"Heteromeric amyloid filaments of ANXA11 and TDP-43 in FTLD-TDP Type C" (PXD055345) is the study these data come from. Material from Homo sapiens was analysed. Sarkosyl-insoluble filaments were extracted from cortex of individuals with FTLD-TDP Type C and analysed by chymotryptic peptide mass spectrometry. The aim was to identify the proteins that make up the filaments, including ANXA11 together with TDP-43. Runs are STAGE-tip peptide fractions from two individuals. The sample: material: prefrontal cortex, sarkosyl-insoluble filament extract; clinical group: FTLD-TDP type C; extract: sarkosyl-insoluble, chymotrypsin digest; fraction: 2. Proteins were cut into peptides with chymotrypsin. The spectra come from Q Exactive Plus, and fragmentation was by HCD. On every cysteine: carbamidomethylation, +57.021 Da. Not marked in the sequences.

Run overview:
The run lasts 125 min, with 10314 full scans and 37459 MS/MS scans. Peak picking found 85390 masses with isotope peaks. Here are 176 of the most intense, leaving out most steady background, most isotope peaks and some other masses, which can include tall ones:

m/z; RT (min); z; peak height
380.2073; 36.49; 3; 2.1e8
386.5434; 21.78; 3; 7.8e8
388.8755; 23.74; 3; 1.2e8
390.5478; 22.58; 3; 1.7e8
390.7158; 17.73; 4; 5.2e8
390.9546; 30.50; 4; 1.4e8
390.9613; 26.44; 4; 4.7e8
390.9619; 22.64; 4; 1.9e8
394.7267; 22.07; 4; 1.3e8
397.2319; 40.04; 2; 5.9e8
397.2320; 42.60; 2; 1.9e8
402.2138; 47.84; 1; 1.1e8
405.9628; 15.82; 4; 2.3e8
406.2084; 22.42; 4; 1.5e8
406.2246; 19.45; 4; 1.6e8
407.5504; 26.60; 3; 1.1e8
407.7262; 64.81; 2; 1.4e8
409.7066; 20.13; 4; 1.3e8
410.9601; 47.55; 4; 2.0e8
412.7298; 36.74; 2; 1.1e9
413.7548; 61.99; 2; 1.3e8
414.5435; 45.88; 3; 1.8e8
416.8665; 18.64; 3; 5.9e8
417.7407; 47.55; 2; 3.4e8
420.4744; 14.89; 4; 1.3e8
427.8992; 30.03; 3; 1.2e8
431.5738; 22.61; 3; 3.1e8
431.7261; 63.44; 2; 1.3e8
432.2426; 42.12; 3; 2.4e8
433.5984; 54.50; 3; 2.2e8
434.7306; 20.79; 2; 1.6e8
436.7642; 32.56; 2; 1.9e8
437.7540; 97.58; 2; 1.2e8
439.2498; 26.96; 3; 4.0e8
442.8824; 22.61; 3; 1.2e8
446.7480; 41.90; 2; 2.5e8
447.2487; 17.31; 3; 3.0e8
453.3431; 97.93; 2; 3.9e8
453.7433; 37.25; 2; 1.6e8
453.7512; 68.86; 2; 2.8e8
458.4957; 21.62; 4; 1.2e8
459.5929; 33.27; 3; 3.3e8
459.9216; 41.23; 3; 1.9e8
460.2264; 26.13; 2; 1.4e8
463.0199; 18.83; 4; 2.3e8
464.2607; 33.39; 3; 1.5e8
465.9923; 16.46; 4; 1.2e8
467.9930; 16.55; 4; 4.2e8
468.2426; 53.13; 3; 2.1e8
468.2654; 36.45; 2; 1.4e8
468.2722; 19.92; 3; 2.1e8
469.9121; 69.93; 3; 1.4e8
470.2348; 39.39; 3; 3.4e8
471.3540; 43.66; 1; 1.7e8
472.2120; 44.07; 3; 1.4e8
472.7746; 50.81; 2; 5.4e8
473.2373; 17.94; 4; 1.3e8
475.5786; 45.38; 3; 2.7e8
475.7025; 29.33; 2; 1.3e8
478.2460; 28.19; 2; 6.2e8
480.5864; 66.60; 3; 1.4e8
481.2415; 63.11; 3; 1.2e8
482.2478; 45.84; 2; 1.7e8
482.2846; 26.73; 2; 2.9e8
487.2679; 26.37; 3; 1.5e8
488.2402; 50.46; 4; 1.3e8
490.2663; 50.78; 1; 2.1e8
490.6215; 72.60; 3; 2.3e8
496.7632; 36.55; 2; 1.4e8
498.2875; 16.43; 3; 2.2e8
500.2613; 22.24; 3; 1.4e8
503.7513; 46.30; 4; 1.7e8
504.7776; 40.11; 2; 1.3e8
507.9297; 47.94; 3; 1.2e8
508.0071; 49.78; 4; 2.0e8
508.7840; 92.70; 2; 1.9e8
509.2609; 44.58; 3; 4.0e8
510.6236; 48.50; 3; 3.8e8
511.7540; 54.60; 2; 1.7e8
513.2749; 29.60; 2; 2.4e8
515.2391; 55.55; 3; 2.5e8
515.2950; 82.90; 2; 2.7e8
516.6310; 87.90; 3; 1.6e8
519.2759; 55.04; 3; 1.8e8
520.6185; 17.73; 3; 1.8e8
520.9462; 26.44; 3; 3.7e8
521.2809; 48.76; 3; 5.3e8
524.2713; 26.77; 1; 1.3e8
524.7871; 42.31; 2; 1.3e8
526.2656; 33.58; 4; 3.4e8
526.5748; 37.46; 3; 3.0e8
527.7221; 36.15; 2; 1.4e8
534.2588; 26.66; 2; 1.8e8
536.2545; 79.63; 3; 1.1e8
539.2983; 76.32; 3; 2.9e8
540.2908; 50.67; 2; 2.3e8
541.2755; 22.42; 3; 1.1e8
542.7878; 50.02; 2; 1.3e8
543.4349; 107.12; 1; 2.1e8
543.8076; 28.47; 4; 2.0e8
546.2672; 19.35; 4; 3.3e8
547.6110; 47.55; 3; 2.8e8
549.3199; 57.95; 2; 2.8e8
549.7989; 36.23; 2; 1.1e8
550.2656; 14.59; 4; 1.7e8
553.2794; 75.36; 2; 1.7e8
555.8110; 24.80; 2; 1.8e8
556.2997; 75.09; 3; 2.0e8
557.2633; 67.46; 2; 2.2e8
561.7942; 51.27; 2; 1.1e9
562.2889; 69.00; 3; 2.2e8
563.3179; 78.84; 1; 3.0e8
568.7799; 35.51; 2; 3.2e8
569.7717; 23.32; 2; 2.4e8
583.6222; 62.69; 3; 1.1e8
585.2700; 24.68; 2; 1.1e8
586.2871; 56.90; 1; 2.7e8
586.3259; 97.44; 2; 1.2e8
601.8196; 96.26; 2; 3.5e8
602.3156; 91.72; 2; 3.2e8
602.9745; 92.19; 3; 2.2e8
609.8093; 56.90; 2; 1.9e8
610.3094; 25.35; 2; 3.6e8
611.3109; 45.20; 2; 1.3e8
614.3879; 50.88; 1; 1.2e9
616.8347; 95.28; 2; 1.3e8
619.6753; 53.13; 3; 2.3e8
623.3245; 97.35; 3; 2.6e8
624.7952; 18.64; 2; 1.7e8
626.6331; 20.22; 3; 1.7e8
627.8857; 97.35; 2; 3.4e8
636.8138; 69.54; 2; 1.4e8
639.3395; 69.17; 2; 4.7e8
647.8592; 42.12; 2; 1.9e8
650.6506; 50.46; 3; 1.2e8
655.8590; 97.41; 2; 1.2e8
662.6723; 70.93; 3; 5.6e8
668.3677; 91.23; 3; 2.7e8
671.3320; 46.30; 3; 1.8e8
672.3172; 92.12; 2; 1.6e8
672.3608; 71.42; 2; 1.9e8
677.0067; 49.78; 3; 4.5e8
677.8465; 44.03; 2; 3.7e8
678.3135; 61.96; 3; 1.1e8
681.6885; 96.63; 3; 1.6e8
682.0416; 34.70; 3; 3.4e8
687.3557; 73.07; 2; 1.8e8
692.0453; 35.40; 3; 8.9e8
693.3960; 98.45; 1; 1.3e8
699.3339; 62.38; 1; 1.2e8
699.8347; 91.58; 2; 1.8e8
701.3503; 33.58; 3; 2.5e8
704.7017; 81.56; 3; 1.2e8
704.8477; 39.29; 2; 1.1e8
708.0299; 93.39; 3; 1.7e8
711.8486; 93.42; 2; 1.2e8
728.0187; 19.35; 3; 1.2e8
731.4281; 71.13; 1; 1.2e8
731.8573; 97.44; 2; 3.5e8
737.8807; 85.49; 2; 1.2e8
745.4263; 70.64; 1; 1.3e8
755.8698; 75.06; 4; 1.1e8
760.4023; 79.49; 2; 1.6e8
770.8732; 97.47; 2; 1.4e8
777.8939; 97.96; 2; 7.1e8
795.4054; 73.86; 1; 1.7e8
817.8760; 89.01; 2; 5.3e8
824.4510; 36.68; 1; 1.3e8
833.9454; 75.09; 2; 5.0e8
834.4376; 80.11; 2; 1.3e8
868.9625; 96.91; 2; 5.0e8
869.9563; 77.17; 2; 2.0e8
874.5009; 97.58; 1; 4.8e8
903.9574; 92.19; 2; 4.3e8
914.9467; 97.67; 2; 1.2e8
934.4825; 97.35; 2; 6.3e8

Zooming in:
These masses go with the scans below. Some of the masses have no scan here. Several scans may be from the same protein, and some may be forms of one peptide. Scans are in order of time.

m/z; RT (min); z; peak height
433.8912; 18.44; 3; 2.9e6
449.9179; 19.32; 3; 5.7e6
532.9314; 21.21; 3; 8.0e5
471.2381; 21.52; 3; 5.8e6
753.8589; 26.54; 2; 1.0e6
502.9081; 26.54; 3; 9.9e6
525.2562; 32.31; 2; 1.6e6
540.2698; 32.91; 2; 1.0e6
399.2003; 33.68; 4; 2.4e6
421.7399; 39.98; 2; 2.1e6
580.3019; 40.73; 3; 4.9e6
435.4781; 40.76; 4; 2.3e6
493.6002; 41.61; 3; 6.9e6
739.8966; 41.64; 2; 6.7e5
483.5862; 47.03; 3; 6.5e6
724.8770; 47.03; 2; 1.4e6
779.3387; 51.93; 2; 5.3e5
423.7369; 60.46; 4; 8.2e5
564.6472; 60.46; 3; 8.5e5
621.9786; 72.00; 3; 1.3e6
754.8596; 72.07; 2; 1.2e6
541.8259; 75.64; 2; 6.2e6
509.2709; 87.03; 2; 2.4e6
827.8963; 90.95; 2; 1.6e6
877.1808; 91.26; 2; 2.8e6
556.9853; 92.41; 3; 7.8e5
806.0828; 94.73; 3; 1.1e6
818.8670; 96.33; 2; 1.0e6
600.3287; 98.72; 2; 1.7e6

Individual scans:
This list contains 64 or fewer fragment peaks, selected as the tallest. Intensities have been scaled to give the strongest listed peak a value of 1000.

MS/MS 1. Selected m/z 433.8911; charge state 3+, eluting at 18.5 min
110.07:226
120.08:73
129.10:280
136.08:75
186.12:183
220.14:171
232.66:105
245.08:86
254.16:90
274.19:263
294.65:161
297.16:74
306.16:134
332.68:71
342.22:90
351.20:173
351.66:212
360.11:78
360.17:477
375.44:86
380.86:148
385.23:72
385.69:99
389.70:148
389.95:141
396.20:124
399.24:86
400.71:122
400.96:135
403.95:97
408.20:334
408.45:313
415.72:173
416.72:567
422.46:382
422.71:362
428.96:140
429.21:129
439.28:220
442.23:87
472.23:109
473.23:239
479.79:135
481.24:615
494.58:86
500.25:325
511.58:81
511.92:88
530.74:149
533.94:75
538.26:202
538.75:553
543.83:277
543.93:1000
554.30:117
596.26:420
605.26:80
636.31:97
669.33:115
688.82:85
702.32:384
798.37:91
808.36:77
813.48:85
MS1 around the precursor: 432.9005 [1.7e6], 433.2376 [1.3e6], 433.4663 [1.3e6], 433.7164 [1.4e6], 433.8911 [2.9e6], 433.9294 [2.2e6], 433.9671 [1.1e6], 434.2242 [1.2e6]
First choice: HRVVGDSRCTL (60%)
Explained peaks: 110.07 H immonium, 636.31 y5, 808.36 y7, 332.68 b6²⁺

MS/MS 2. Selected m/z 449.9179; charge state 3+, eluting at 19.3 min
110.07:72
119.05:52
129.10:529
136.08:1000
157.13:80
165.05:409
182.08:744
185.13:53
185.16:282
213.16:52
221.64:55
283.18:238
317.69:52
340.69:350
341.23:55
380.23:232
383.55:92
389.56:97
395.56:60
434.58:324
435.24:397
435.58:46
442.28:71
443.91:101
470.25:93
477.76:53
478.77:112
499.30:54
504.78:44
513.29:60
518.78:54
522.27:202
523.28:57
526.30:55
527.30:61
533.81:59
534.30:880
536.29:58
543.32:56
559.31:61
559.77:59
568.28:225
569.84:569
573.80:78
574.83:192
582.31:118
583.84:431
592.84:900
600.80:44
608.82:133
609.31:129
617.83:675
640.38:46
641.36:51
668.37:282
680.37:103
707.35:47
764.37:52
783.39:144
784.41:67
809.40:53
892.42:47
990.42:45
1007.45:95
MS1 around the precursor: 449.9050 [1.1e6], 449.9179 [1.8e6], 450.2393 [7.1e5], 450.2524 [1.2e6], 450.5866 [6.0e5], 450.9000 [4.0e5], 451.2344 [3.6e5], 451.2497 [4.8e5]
First choice: LARTPEDRKVY (99%)
Explained peaks: 136.08 Y immonium, 534.30 b9²⁺, 182.08 y1, 617.83 y10²⁺, 583.84 b10²⁺, 340.69 y5²⁺, 668.37 b6, 283.18 y4²⁺, 574.83 b10-H2O²⁺, 783.39 b7, 608.82 y10-H2O²⁺, 609.31 y10-NH3²⁺, 582.31 y9²⁺, 680.37 y5, 443.91 precursor-H2O³⁺, 470.25 b8²⁺, 157.13 a2, 573.80 y9-NH3²⁺, 442.28 b4, 221.64 b4²⁺, 341.23 b3, 499.30 int DRKV, 185.13 b2, 640.38 a6

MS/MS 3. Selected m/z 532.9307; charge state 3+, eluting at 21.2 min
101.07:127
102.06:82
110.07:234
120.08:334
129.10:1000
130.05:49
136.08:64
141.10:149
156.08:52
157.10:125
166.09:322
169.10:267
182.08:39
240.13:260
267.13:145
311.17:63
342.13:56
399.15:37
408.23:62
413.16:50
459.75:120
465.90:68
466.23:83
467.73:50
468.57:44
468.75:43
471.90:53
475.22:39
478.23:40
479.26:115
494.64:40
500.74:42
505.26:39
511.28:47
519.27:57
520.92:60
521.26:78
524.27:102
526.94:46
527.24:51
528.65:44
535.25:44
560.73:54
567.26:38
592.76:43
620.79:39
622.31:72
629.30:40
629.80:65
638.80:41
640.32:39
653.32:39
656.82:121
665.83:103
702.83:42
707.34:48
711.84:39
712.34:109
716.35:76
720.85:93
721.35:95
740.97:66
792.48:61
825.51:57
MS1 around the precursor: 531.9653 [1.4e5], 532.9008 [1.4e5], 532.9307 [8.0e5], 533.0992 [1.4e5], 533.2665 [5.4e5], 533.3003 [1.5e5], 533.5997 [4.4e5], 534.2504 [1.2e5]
First choice: GVQKDRMDKNASTF (99%)
Explained peaks: 129.10 a2, 120.08 F immonium, 166.09 y1, 267.13 y2, 101.07 Q immonium, 157.10 b2, 656.82 y11²⁺, 712.34 y12-NH3²⁺, 665.83 b12²⁺, 721.35 y12²⁺ 13C, 720.85 y12²⁺, 521.26 b9-NH3²⁺, 716.35 b13²⁺, 622.31 b11²⁺, 535.25 y9²⁺, 711.84 y12-H2O²⁺

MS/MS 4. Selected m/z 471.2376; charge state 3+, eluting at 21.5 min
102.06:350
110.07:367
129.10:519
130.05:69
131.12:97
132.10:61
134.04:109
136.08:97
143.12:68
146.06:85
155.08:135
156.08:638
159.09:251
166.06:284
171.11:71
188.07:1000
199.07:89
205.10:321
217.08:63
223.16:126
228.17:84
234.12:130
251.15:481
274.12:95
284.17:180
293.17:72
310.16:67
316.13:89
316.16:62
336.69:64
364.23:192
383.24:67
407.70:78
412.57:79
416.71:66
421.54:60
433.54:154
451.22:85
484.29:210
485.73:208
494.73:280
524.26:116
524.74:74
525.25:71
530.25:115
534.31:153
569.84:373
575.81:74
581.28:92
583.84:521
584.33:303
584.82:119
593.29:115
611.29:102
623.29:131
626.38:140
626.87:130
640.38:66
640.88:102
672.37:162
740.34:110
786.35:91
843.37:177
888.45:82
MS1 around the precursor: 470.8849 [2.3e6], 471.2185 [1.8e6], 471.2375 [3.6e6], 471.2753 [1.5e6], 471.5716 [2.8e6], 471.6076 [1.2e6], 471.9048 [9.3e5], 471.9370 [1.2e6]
First choice: IHLCSESTTVKH (99%)
Explained peaks: 156.08 y1, 251.15 b2, 110.07 H immonium, 102.06 E immonium, 484.29 y4, 364.23 b3, 284.17 y2, 672.37 y6, 433.54 y11³⁺, 223.16 a2, 524.26 b4, 593.29 b5-H2O, 740.34 b6, 611.29 b5, 581.28 y10²⁺, 888.45 y8, 524.74 y9²⁺, 293.17 y5²⁺, 383.24 y3, 336.69 y6²⁺

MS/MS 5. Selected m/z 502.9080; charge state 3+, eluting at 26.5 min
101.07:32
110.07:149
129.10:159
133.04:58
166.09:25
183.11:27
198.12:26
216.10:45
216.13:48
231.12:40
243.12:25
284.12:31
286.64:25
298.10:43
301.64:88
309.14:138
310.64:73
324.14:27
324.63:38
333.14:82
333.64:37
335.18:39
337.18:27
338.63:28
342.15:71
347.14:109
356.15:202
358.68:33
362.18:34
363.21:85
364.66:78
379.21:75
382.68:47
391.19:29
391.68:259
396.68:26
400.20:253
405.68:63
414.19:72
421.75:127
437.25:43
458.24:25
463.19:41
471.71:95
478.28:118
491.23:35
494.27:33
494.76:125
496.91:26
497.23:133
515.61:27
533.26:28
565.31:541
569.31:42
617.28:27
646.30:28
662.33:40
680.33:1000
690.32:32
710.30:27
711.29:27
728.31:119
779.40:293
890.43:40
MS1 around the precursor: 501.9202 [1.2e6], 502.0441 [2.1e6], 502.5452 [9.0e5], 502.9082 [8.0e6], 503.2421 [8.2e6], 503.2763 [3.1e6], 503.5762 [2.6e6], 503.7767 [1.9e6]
First choice: SKHCSQVDSVRGF (98%)
Explained peaks: 680.33 y6, 565.31 y5, 779.40 y7, 356.15 b6-NH3²⁺, 110.07 H immonium, 497.23 precursor-NH3³⁺, 728.31 b6, 478.28 y4, 471.71 b8²⁺, 364.66 b6²⁺, 379.21 y3, 414.19 b7²⁺, 405.68 b7-NH3²⁺, 133.04 C(cam) immonium, 216.13 b2, 216.10 int SQ, 298.10 int HC, 463.19 b8-NH3²⁺, 890.43 y8-NH3, 662.33 y6-H2O, 335.18 b3-H2O, 362.18 y3-NH3, 101.07 Q immonium, 646.30 y11²⁺, 710.30 b6-H2O, 711.29 b6-NH3, 496.91 precursor-H2O³⁺, 198.12 b2-H2O, 166.09 y1, 458.24 int DSVR

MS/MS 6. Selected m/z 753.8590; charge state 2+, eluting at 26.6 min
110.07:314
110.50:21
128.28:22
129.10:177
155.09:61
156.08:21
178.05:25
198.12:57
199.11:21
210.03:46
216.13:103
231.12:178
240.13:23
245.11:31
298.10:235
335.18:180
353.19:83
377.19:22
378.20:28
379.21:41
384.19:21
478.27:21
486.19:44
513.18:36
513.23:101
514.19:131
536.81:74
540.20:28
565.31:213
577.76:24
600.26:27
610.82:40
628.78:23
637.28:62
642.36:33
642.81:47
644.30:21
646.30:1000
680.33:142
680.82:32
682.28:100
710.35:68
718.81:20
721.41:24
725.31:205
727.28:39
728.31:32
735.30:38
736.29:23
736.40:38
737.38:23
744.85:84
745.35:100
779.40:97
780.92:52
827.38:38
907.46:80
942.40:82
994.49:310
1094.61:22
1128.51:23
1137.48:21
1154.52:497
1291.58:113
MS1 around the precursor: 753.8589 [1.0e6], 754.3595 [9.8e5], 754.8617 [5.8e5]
Same neutral mass as scan 5, in a different charge state and at about the same time. Recurring here: that scan's b2, b6, y3, y4, y5, y6, y7 and y11²⁺.
First choice: SKHCSQVDSVRGF (99%)
Explained peaks: 646.30 y11²⁺, 1154.52 y10, 110.07 H immonium, 994.49 y9, 298.10 int HC, 565.31 y5, 335.18 b3-H2O, 680.33 y6, 1291.58 y11, 216.13 b2, 513.23 b4, 745.35 precursor-NH3²⁺, 779.40 y7, 744.85 precursor-H2O²⁺, 353.19 b3, 942.40 b8, 907.46 y8, 710.35 y12²⁺, 637.28 y11-H2O²⁺, 198.12 b2-H2O, 642.81 b11²⁺, 379.21 y3, 827.38 b7, 728.31 b6, 600.26 b5, 577.76 y10²⁺, 1128.51 b10, 199.11 b2-NH3, 478.27 y4

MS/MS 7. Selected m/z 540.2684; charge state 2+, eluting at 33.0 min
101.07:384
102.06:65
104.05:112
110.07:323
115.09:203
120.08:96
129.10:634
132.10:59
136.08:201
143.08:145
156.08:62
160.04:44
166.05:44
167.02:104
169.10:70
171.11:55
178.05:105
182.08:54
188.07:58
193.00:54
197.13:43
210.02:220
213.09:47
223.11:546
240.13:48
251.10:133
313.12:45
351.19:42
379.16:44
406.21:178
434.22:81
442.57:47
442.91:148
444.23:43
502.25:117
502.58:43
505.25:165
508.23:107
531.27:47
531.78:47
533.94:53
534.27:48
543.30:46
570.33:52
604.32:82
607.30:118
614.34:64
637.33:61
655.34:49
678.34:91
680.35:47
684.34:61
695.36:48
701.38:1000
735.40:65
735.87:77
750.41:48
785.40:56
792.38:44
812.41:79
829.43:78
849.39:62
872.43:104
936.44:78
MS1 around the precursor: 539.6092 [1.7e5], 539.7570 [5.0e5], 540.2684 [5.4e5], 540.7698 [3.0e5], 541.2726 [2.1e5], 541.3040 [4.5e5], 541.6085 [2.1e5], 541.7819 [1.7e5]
First choice: SYQPVAQRM (99%)
Explained peaks: 701.38 y6, 223.11 a2, 101.07 Q immonium, 136.08 Y immonium, 505.25 y4, 251.10 b2, 104.05 M immonium, 604.32 y5, 434.22 y3, 812.41 y7-NH3, 829.43 y7, 684.34 y6-NH3, 379.16 b3, 351.19 y6²⁺

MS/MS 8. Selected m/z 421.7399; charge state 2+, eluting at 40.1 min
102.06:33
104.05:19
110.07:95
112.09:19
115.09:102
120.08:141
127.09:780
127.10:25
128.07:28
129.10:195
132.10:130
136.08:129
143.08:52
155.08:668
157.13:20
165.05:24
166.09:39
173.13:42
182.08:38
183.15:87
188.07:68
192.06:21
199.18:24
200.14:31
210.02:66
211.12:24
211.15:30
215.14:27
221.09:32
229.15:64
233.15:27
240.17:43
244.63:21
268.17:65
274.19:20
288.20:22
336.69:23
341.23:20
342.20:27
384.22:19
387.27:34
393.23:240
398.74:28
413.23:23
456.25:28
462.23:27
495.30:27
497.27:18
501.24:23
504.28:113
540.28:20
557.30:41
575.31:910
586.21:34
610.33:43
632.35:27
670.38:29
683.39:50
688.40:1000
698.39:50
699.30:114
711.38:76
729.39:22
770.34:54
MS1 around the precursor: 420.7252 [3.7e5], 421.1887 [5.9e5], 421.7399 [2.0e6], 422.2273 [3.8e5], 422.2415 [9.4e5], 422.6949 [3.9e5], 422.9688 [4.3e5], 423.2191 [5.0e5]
First choice: GPLARDTL (99%)
Explained peaks: 688.40 y6, 575.31 y5, 127.09 a2, 155.08 b2, 393.23 y7²⁺, 132.10 y1, 504.28 y4, 183.15 int PL-CO, 711.38 b7, 268.17 b3, 240.17 a3, 610.33 b6, 557.30 y5-H2O, 211.15 int PL, 670.38 y6-H2O, 456.25 int LARD, 215.14 y2-H2O, 495.30 b5, 233.15 y2, 413.23 precursor-NH3²⁺, 341.23 int LAR, 112.09 R-NH3 immonium, 384.22 y7-H2O²⁺

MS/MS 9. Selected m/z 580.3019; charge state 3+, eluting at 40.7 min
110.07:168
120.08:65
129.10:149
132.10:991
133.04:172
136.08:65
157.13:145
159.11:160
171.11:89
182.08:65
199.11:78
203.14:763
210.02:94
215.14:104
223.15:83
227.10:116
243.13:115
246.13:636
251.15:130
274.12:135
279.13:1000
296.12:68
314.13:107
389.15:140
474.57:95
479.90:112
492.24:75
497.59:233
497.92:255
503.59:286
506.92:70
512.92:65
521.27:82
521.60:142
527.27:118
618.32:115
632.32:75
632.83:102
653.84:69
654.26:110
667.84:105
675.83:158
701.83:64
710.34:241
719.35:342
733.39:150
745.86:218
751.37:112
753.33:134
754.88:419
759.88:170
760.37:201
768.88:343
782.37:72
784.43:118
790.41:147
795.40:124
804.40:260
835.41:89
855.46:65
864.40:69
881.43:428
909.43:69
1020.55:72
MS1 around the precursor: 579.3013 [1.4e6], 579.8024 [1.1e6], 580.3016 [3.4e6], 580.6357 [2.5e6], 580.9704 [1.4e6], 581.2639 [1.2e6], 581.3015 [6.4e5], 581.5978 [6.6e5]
First choice: CLDQHVRKSPESVAL (99%)
Explained peaks: 132.10 y1, 203.14 y2, 246.13 a2, 768.88 b13²⁺, 719.35 b12²⁺, 804.40 b14²⁺, 710.34 b12-H2O²⁺, 760.37 b13-NH3²⁺, 133.04 a1, 759.88 b13-H2O²⁺, 110.07 H immonium, 675.83 b11²⁺, 733.39 y13²⁺, 389.15 b3, 274.12 b2, 753.33 b6, 795.40 b14-H2O²⁺, 227.10 int PE, 654.26 b5, 314.13 int SPE, 171.11 int VA, 199.11 int PE-CO, 909.43 b7, 296.12 int SPE-H2O

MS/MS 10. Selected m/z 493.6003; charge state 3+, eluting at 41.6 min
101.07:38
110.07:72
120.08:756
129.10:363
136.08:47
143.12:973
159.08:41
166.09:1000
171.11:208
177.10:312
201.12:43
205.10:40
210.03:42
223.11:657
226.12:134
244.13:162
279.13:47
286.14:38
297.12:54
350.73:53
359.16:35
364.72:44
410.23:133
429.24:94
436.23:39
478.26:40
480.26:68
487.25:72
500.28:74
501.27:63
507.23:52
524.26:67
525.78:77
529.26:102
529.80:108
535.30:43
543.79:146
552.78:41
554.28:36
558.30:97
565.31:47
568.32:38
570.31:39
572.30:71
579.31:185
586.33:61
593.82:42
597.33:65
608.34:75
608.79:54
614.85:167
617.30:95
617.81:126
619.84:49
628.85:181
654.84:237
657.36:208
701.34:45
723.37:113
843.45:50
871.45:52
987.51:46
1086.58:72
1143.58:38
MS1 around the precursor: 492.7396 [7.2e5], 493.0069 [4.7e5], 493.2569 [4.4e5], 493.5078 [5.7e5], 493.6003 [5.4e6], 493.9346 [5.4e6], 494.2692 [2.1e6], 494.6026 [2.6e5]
First choice: GIDKDKVDKSAVGF (99%)
Explained peaks: 166.09 y1, 143.12 a2, 120.08 F immonium, 223.11 y2, 654.84 y12²⁺, 171.11 b2, 657.36 b6, 579.31 b11²⁺, 628.85 b12²⁺, 244.13 int DK, 543.79 b10²⁺, 723.37 y7, 529.26 b5, 608.34 y6, 500.28 b9²⁺, 487.25 int DKDK, 1086.58 b10, 597.33 y11²⁺, 501.27 a5, 871.45 b8, 619.84 b12-H2O²⁺, 159.08 int SA, 205.10 y2-H2O, 436.23 b8²⁺, 570.31 b11-H2O²⁺, 286.14 b3, 359.16 int DKD

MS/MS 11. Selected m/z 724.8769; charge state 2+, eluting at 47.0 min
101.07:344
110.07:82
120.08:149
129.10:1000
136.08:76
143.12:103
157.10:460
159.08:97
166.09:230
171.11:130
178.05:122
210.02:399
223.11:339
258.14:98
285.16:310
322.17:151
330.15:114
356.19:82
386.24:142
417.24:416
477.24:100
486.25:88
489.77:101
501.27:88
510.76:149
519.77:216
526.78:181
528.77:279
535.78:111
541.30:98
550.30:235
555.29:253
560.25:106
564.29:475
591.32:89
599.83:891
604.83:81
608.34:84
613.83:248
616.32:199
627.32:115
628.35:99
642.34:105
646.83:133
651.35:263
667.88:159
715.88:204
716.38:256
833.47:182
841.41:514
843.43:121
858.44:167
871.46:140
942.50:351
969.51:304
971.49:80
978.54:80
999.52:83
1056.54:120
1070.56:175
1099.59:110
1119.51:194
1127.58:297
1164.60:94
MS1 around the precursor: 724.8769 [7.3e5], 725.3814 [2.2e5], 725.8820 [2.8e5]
First choice: GVQADRVDKSAVGF (99%)
Explained peaks: 129.10 a2, 841.41 b8, 564.29 b11²⁺, 157.10 b2, 101.07 Q immonium, 223.11 y2, 285.16 b3, 969.51 b9, 1127.58 b11, 528.77 b10²⁺, 716.38 precursor-H2O²⁺ 13C, 555.29 b11-H2O²⁺, 613.83 b12²⁺, 166.09 y1, 519.77 b10-H2O²⁺, 715.88 precursor-H2O²⁺, 322.17 y3, 120.08 F immonium, 386.24 int KSAV, 646.83 y12²⁺, 171.11 int AV, 1056.54 b10, 627.32 b6, 1099.59 a11, 642.34 b13²⁺, 143.12 int AV-CO, 489.77 y9²⁺, 258.14 int SAV, 159.08 int SA, 1164.60 y11, 608.34 y6, 356.19 b4, 604.83 b12-H2O²⁺, 978.54 y9

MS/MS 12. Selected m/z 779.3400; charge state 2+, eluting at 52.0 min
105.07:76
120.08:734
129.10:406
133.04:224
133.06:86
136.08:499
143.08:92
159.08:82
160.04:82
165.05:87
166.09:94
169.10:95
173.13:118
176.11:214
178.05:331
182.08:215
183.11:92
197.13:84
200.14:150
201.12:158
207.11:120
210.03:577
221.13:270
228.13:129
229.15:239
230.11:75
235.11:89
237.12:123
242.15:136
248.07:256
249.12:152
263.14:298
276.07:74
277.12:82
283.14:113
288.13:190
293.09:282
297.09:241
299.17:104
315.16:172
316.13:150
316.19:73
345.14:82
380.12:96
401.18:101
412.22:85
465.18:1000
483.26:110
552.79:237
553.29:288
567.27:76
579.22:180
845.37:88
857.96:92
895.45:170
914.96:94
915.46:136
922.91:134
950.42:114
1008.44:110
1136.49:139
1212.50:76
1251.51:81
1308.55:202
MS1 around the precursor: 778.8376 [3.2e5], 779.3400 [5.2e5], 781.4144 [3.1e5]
First choice: FTGDGAYRTEGGYY at M+1 (98%)
Explained peaks: 120.08 F immonium, 136.08 Y immonium, 221.13 a2, 182.08 y1, 1308.55 y12, 288.13 b3-H2O, 249.12 b2, 1136.49 y10, 1008.44 y8, 845.37 y7, 345.14 y2, 1251.51 y11

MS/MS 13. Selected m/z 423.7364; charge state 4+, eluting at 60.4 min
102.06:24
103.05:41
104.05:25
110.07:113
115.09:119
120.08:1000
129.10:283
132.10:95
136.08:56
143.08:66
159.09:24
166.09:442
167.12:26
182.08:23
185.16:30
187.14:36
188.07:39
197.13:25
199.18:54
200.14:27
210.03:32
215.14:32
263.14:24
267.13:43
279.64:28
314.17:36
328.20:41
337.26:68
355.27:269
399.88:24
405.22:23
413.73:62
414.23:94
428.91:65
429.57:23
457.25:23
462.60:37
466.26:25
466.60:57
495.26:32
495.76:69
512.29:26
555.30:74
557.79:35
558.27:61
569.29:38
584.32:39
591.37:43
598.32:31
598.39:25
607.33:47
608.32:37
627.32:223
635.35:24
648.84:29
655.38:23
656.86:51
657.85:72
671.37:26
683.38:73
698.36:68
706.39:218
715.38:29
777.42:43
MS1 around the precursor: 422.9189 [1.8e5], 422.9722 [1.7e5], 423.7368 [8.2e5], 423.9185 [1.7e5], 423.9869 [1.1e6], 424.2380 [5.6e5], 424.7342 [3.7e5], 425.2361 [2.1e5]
First choice: AGRINDAKCKVVITF (99%)
Explained peaks: 120.08 F immonium, 166.09 y1, 627.32 b6, 698.36 b7, 413.73 b8²⁺, 656.86 b12²⁺, 607.33 b11²⁺, 267.13 y2, 314.17 b6²⁺, 187.14 int IT-CO, 557.79 b10²⁺, 495.26 b5-NH3, 215.14 int IT, 598.32 b11-H2O²⁺, 200.14 int AK, 512.29 b5, 197.13 int IT-H2O, 405.22 b11³⁺

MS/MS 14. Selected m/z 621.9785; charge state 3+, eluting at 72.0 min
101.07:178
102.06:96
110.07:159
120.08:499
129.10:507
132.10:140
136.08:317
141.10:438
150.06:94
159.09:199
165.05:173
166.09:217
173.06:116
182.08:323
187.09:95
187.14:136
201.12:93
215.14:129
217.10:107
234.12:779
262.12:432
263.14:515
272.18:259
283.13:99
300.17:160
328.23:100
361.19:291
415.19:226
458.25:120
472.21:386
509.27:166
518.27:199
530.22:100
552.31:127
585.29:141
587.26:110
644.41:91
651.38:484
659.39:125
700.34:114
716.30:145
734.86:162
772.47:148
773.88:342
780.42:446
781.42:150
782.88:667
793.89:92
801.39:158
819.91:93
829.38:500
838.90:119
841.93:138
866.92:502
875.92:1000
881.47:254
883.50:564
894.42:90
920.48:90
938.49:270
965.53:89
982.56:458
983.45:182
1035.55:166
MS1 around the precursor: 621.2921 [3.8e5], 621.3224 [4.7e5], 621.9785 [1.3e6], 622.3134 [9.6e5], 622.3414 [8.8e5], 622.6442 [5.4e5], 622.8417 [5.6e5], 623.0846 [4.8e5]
First choice: IWERDEPGTEVRITY (99%)
Explained peaks: 875.92 y14²⁺, 782.88 y13²⁺, 866.92 y14-H2O²⁺, 829.38 b6, 651.38 y5, 780.42 y6, 773.88 y13-H2O²⁺, 182.08 y1, 136.08 Y immonium, 938.49 y8, 272.18 a2, 881.47 y7, 415.19 b6²⁺, 518.27 y9²⁺, 159.09 W immonium, 983.45 b8, 509.27 y9-H2O²⁺, 1035.55 y9, 734.86 b12²⁺, 300.17 b2, 801.39 a6, 841.93 b14²⁺, 187.14 int IT-CO, 215.14 int IT, 552.31 y4, 700.34 b5, 587.26 int WERD, 530.22 int ERDE, 102.06 E immonium, 920.48 y8-H2O

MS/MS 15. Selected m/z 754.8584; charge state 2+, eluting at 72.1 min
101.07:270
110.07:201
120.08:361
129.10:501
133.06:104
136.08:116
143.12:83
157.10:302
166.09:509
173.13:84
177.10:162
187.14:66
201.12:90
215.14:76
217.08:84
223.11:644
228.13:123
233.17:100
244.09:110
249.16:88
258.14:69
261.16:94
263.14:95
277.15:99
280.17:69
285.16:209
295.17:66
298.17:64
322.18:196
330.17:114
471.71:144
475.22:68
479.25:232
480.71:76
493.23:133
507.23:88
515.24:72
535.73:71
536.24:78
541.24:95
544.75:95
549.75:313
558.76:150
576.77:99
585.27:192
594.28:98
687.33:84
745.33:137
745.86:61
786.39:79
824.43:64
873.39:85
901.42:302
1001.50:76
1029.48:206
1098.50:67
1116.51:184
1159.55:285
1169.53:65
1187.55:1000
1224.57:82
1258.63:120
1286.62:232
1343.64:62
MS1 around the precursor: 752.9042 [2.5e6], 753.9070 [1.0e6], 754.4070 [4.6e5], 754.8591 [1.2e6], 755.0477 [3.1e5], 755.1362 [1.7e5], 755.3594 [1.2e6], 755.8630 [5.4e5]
First choice: GVQMDRVDQSAVGF (99%)
Explained peaks: 1187.55 b11, 223.11 y2, 166.09 y1, 129.10 a2, 120.08 F immonium, 549.75 b10-H2O²⁺, 901.42 b8, 157.10 b2, 1159.55 a11, 101.07 Q immonium, 1286.62 b12, 285.16 b3, 1029.48 b9, 322.18 y3, 585.27 b11-H2O²⁺, 1116.51 b10, 558.76 b10²⁺, 228.13 int VQ, 1258.63 a12, 244.09 int DQ, 594.28 b11²⁺, 687.33 b6, 1224.57 y11, 786.39 b7, 515.24 b9²⁺, 258.14 int SAV, 1098.50 b10-H2O, 1169.53 b11-H2O, 1343.64 b13, 745.86 precursor-H2O²⁺

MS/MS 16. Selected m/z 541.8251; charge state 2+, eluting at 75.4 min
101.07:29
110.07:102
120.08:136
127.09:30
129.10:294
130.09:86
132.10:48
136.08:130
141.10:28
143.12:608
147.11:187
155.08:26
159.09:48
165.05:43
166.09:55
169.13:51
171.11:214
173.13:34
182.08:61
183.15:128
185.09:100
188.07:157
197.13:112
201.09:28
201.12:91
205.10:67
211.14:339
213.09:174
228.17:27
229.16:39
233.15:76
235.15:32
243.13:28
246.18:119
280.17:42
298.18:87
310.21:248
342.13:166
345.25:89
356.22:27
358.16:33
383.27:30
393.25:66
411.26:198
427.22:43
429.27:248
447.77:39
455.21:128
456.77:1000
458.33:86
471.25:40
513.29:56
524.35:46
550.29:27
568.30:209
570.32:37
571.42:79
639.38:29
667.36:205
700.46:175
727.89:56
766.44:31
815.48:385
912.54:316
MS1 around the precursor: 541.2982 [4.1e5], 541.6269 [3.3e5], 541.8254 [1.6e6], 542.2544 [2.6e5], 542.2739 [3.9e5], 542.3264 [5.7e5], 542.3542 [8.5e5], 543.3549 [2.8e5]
First choice: AVPDEILVVK (99%)
Explained peaks: 456.77 y8²⁺, 143.12 a2, 815.48 y7, 912.54 y8, 129.10 y1-H2O, 171.11 b2, 568.30 int PDEIL, 667.36 int PDEILV, 147.11 y1, 700.46 y6, 213.09 int PD, 342.13 int PDE, 455.21 int PDEI, 246.18 y2, 197.13 int VP, 185.09 int PD-CO, 345.25 y3, 458.33 y4, 130.09 y1-NH3, 571.42 y5, 169.13 int VP-CO, 447.77 y8-H2O²⁺, 229.16 y2-NH3, 243.13 int EI, 228.17 y2-H2O

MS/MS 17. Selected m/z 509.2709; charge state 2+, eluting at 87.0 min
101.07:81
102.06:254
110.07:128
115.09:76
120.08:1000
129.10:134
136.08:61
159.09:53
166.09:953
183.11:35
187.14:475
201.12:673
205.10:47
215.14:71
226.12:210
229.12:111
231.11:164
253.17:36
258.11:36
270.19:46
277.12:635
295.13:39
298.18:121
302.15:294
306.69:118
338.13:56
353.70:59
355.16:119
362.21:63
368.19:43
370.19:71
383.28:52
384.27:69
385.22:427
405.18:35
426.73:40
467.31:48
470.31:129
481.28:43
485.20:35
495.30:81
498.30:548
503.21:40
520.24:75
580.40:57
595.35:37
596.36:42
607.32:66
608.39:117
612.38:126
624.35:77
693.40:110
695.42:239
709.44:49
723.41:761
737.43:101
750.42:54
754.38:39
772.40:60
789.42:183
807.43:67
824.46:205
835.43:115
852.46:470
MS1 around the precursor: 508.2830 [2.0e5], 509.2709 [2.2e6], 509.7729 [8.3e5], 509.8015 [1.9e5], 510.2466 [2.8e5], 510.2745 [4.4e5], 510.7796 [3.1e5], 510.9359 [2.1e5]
First choice: DIRLPQEF (99%)
Explained peaks: 120.08 F immonium, 166.09 y1, 723.41 b6, 201.12 a2, 277.12 y2-H2O, 498.30 b4, 852.46 b7, 385.22 b3, 102.06 E immonium, 695.42 a6, 226.12 int PQ, 824.46 a7, 789.42 y6, 470.31 a4, 298.18 b5²⁺, 355.16 int PQE, 835.43 b7-NH3, 229.12 b2, 101.07 Q immonium, 495.30 int RLPQ, 520.24 y4, 362.21 b6²⁺, 772.40 y6-NH3, 353.70 b6-NH3²⁺, 383.28 int IRL, 270.19 int IR, 481.28 b4-NH3, 368.19 b3-NH3, 426.73 b7²⁺, 503.21 y4-NH3, 295.13 y2, 595.35 b5, 258.11 int QE, 405.18 y3-H2O

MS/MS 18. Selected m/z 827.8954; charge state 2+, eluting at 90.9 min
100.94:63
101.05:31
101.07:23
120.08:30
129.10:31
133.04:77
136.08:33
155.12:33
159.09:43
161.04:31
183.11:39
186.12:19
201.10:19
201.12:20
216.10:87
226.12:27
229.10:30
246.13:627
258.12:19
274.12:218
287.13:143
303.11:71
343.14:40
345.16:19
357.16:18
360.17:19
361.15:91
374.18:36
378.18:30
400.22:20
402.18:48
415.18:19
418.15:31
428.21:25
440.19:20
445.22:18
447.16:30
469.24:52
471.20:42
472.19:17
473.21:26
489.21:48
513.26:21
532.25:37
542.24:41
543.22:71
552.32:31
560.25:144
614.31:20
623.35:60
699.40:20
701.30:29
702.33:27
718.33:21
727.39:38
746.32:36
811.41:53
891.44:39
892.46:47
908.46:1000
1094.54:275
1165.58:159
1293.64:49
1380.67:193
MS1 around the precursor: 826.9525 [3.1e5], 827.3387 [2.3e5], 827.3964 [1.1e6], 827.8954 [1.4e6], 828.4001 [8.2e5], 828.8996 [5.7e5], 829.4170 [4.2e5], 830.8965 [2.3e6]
First choice: CISQAWPGMARTIY at M+1 (99%)
Explained peaks: 908.46 y8, 246.13 a2, 1094.54 y9, 274.12 b2, 1380.67 y12, 1165.58 y10, 560.25 b5, 287.13 int SQA, 361.15 b3, 216.10 int SQ, 133.04 a1, 543.22 b5-NH3, 623.35 y5, 811.41 y7, 1293.64 y11, 489.21 b4, 159.09 W immonium, 471.20 b4-H2O, 542.24 b5-H2O, 343.14 b3-H2O, 183.11 int IS-H2O, 891.44 y8-NH3, 532.25 a5, 746.32 b6, 136.08 Y immonium, 552.32 y4, 473.21 int SQAW, 101.07 Q immonium, 718.33 a6, 400.22 int ISQA, 201.12 int IS, 614.31 int PGMART, 258.12 int AW, 472.19 b4-NH3

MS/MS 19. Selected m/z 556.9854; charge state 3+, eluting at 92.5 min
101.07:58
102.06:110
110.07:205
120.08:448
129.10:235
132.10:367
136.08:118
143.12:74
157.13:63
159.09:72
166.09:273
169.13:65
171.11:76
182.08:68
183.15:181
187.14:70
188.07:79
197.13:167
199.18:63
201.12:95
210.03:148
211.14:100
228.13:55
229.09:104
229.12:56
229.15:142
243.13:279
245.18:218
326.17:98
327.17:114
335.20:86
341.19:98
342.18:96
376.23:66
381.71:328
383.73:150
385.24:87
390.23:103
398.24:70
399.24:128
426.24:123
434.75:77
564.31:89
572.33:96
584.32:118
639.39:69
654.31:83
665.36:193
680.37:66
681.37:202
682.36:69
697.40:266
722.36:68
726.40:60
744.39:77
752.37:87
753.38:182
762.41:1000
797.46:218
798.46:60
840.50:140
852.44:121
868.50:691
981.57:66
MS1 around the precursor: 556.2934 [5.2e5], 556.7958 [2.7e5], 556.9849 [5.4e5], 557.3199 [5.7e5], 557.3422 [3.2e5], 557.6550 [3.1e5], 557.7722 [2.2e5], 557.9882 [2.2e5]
First choice: NNIKNIPIPTLREF (99%)
Explained peaks: 762.41 y6, 120.08 F immonium, 381.71 y6²⁺, 166.09 y1, 697.40 b6, 665.36 y5, 399.24 int LRE, 584.32 b5, 102.06 E immonium, 229.09 b2, 342.18 b3, 564.31 y4, 680.37 b6-NH3

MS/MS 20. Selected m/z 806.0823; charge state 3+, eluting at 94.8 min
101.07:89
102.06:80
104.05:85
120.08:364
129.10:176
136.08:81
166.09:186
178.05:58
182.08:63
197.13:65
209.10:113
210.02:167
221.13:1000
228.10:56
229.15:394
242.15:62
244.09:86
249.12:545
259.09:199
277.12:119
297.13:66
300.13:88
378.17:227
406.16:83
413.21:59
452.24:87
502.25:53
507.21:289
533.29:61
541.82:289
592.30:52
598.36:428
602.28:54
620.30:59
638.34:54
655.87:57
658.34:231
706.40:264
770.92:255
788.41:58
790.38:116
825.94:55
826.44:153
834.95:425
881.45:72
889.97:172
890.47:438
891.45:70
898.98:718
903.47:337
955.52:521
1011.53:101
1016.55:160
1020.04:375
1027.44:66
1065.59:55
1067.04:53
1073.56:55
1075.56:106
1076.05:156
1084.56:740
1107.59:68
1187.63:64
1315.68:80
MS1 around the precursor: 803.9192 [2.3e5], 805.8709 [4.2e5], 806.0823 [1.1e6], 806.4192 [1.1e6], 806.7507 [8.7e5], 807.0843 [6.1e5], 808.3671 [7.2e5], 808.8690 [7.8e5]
First choice: TFEEIQQETDIPERELVRAL (99%)
Explained peaks: 221.13 a2, 1084.56 y18²⁺, 898.98 y15²⁺, 249.12 b2, 955.52 y16²⁺, 890.47 y15-NH3²⁺, 598.36 y10²⁺, 834.95 y14²⁺, 1020.04 y17²⁺, 120.08 F immonium, 541.82 y9²⁺, 507.21 b4, 706.40 y12²⁺, 770.92 y13²⁺, 378.17 b3, 259.09 int EE, 889.97 y15-H2O²⁺, 1076.05 y18-NH3²⁺, 826.44 y14-NH3²⁺, 277.12 int FE, 1075.56 y18-H2O²⁺, 1011.53 y17-NH3²⁺, 101.07 Q immonium, 406.16 int FEE, 102.06 E immonium, 242.15 int IQ, 620.30 b5, 655.87 y11²⁺, 1065.59 y9-NH3, 825.94 y14-H2O²⁺, 602.28 b5-H2O, 592.30 a5

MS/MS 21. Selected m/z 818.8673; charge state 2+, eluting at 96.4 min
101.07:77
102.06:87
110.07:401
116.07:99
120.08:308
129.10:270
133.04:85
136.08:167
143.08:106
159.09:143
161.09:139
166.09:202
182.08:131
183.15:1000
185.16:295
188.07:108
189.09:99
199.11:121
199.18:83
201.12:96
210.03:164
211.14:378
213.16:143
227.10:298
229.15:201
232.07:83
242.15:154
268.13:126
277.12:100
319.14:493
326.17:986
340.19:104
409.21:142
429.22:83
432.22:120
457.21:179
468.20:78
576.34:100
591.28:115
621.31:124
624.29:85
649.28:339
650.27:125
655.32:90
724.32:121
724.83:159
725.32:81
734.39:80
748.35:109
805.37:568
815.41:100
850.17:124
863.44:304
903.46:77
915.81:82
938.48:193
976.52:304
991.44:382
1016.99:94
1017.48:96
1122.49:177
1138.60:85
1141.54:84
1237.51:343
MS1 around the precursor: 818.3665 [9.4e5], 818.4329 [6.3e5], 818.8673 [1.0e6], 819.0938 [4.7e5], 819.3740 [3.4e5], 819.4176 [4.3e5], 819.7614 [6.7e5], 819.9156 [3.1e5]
First choice: STPIDMWGVGCIHY at M+1 (99%)
Explained peaks: 326.17 int PID, 805.37 y7, 319.14 y2, 110.07 H immonium, 991.44 y8, 1237.51 y10, 649.28 y5, 457.21 int PIDM, 1122.49 y9, 136.08 Y immonium, 724.83 y12²⁺ 13C, 159.09 W immonium, 161.09 a2, 182.08 y1, 268.13 b3-H2O, 724.32 y12²⁺, 432.22 y3, 189.09 b2, 133.04 C(cam) immonium

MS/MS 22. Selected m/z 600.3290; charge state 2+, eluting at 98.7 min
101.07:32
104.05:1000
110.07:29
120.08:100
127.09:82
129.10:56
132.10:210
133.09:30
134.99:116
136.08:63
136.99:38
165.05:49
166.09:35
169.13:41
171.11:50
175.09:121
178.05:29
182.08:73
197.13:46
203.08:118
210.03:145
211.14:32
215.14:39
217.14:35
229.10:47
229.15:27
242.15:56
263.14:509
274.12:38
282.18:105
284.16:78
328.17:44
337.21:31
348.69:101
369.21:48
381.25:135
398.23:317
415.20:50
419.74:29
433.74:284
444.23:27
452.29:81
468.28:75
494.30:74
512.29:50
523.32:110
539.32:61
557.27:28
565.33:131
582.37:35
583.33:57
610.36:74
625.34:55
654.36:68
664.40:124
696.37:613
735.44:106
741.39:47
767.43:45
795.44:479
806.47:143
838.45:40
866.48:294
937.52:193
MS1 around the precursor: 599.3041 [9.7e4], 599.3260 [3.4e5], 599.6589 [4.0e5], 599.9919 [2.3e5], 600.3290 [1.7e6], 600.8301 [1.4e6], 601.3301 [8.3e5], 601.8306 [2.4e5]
First choice: MPVSPLAVAAML (99%)
Explained peaks: 104.05 M immonium, 696.37 b7, 263.14 y2, 795.44 b8, 866.48 b9, 132.10 y1, 937.52 b10, 381.25 int PLAV, 565.33 int PVSPLA, 175.09 int AM-CO, 203.08 int AM, 523.32 int PLAVAA, 282.18 int PLA, 452.29 int PLAVA, 284.16 int PVS, 494.30 int PVSPL, 242.15 int AVA, 625.34 b6, 171.11 int AV, 415.20 b4, 369.21 int SPLA, 229.10 b2, 197.13 int PV, 328.17 b3, 169.13 int PV-CO, 274.12 int AAM, 211.14 int PL

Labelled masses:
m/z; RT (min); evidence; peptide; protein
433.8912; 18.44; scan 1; HRVVGDSRCTL (uncertain); ACSS1, if the peptide is right
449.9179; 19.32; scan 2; LARTPEDRKVY; CUL3
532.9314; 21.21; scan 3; GVQKDRMDKNASTF; CTTN
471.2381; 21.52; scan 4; IHLCSESTTVKH; ATPAF2
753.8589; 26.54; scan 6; SKHCSQVDSVRGF; CTTN
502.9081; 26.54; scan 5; SKHCSQVDSVRGF; CTTN
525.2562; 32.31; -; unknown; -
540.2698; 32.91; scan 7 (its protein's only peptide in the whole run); SYQPVAQRM; SYT11 (rests on one peptide)
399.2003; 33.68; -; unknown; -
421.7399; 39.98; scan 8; GPLARDTL; ACSS1 (or a close relative)
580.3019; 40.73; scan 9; CLDQHVRKSPESVAL; ACSS1
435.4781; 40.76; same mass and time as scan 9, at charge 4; CLDQHVRKSPESVAL; ACSS1
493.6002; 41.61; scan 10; GIDKDKVDKSAVGF; CTTN
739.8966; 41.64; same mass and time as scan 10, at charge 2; GIDKDKVDKSAVGF; CTTN
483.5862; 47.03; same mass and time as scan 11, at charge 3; GVQADRVDKSAVGF; CTTN
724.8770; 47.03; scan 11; GVQADRVDKSAVGF; CTTN
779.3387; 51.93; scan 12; FTGDGAYRTEGGYY at M+1; ACSS1
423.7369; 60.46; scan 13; AGRINDAKCKVVITF; ACSS1
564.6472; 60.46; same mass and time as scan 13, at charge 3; AGRINDAKCKVVITF; ACSS1
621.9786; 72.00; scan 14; IWERDEPGTEVRITY; ACSS1
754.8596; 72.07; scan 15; GVQMDRVDQSAVGF; CTTN
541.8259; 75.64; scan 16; AVPDEILVVK; ACSS1
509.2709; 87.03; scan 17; DIRLPQEF; CDK18
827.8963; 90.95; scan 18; CISQAWPGMARTIY at M+1; ACSS1
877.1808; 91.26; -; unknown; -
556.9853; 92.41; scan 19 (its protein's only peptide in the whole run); NNIKNIPIPTLREF; TMOD2 (rests on one peptide)
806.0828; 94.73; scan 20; TFEEIQQETDIPERELVRAL; CUL3
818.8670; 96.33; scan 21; STPIDMWGVGCIHY at M+1; CDK18
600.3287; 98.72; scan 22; MPVSPLAVAAML; ACSS1

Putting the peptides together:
- Scans 2 and 20: 2 peptides of Cullin-3 (CUL3, Q13618). These scans cover residues 612-631 and 754-764 of its 768 residues.
- Scans 3, 5, 6, 10, 11 and 15: 5 peptides of Src substrate cortactin (CTTN, Q14247). These scans cover residues 109-121, 126-139, 163-176, 200-213 and 311-324 of its 550 residues.
- Scans 8, 9, 12, 13, 14, 16, 18 and 22: 8 peptides of Acetyl-coenzyme A synthetase 2-like, mitochondrial (ACSS1, Q9NUB1). These scans cover residues 74-81, 114-143, 172-183, 205-219, 498-511, 530-543 and 624-633 of its 689 residues. 1 of the peptides could also come from a close relative. Scan 1 may belong here too.
- Scans 17 and 21: 2 peptides of Cyclin-dependent kinase 18 (CDK18, Q07002). These scans cover residues 102-109 and 319-332 of its 474 residues.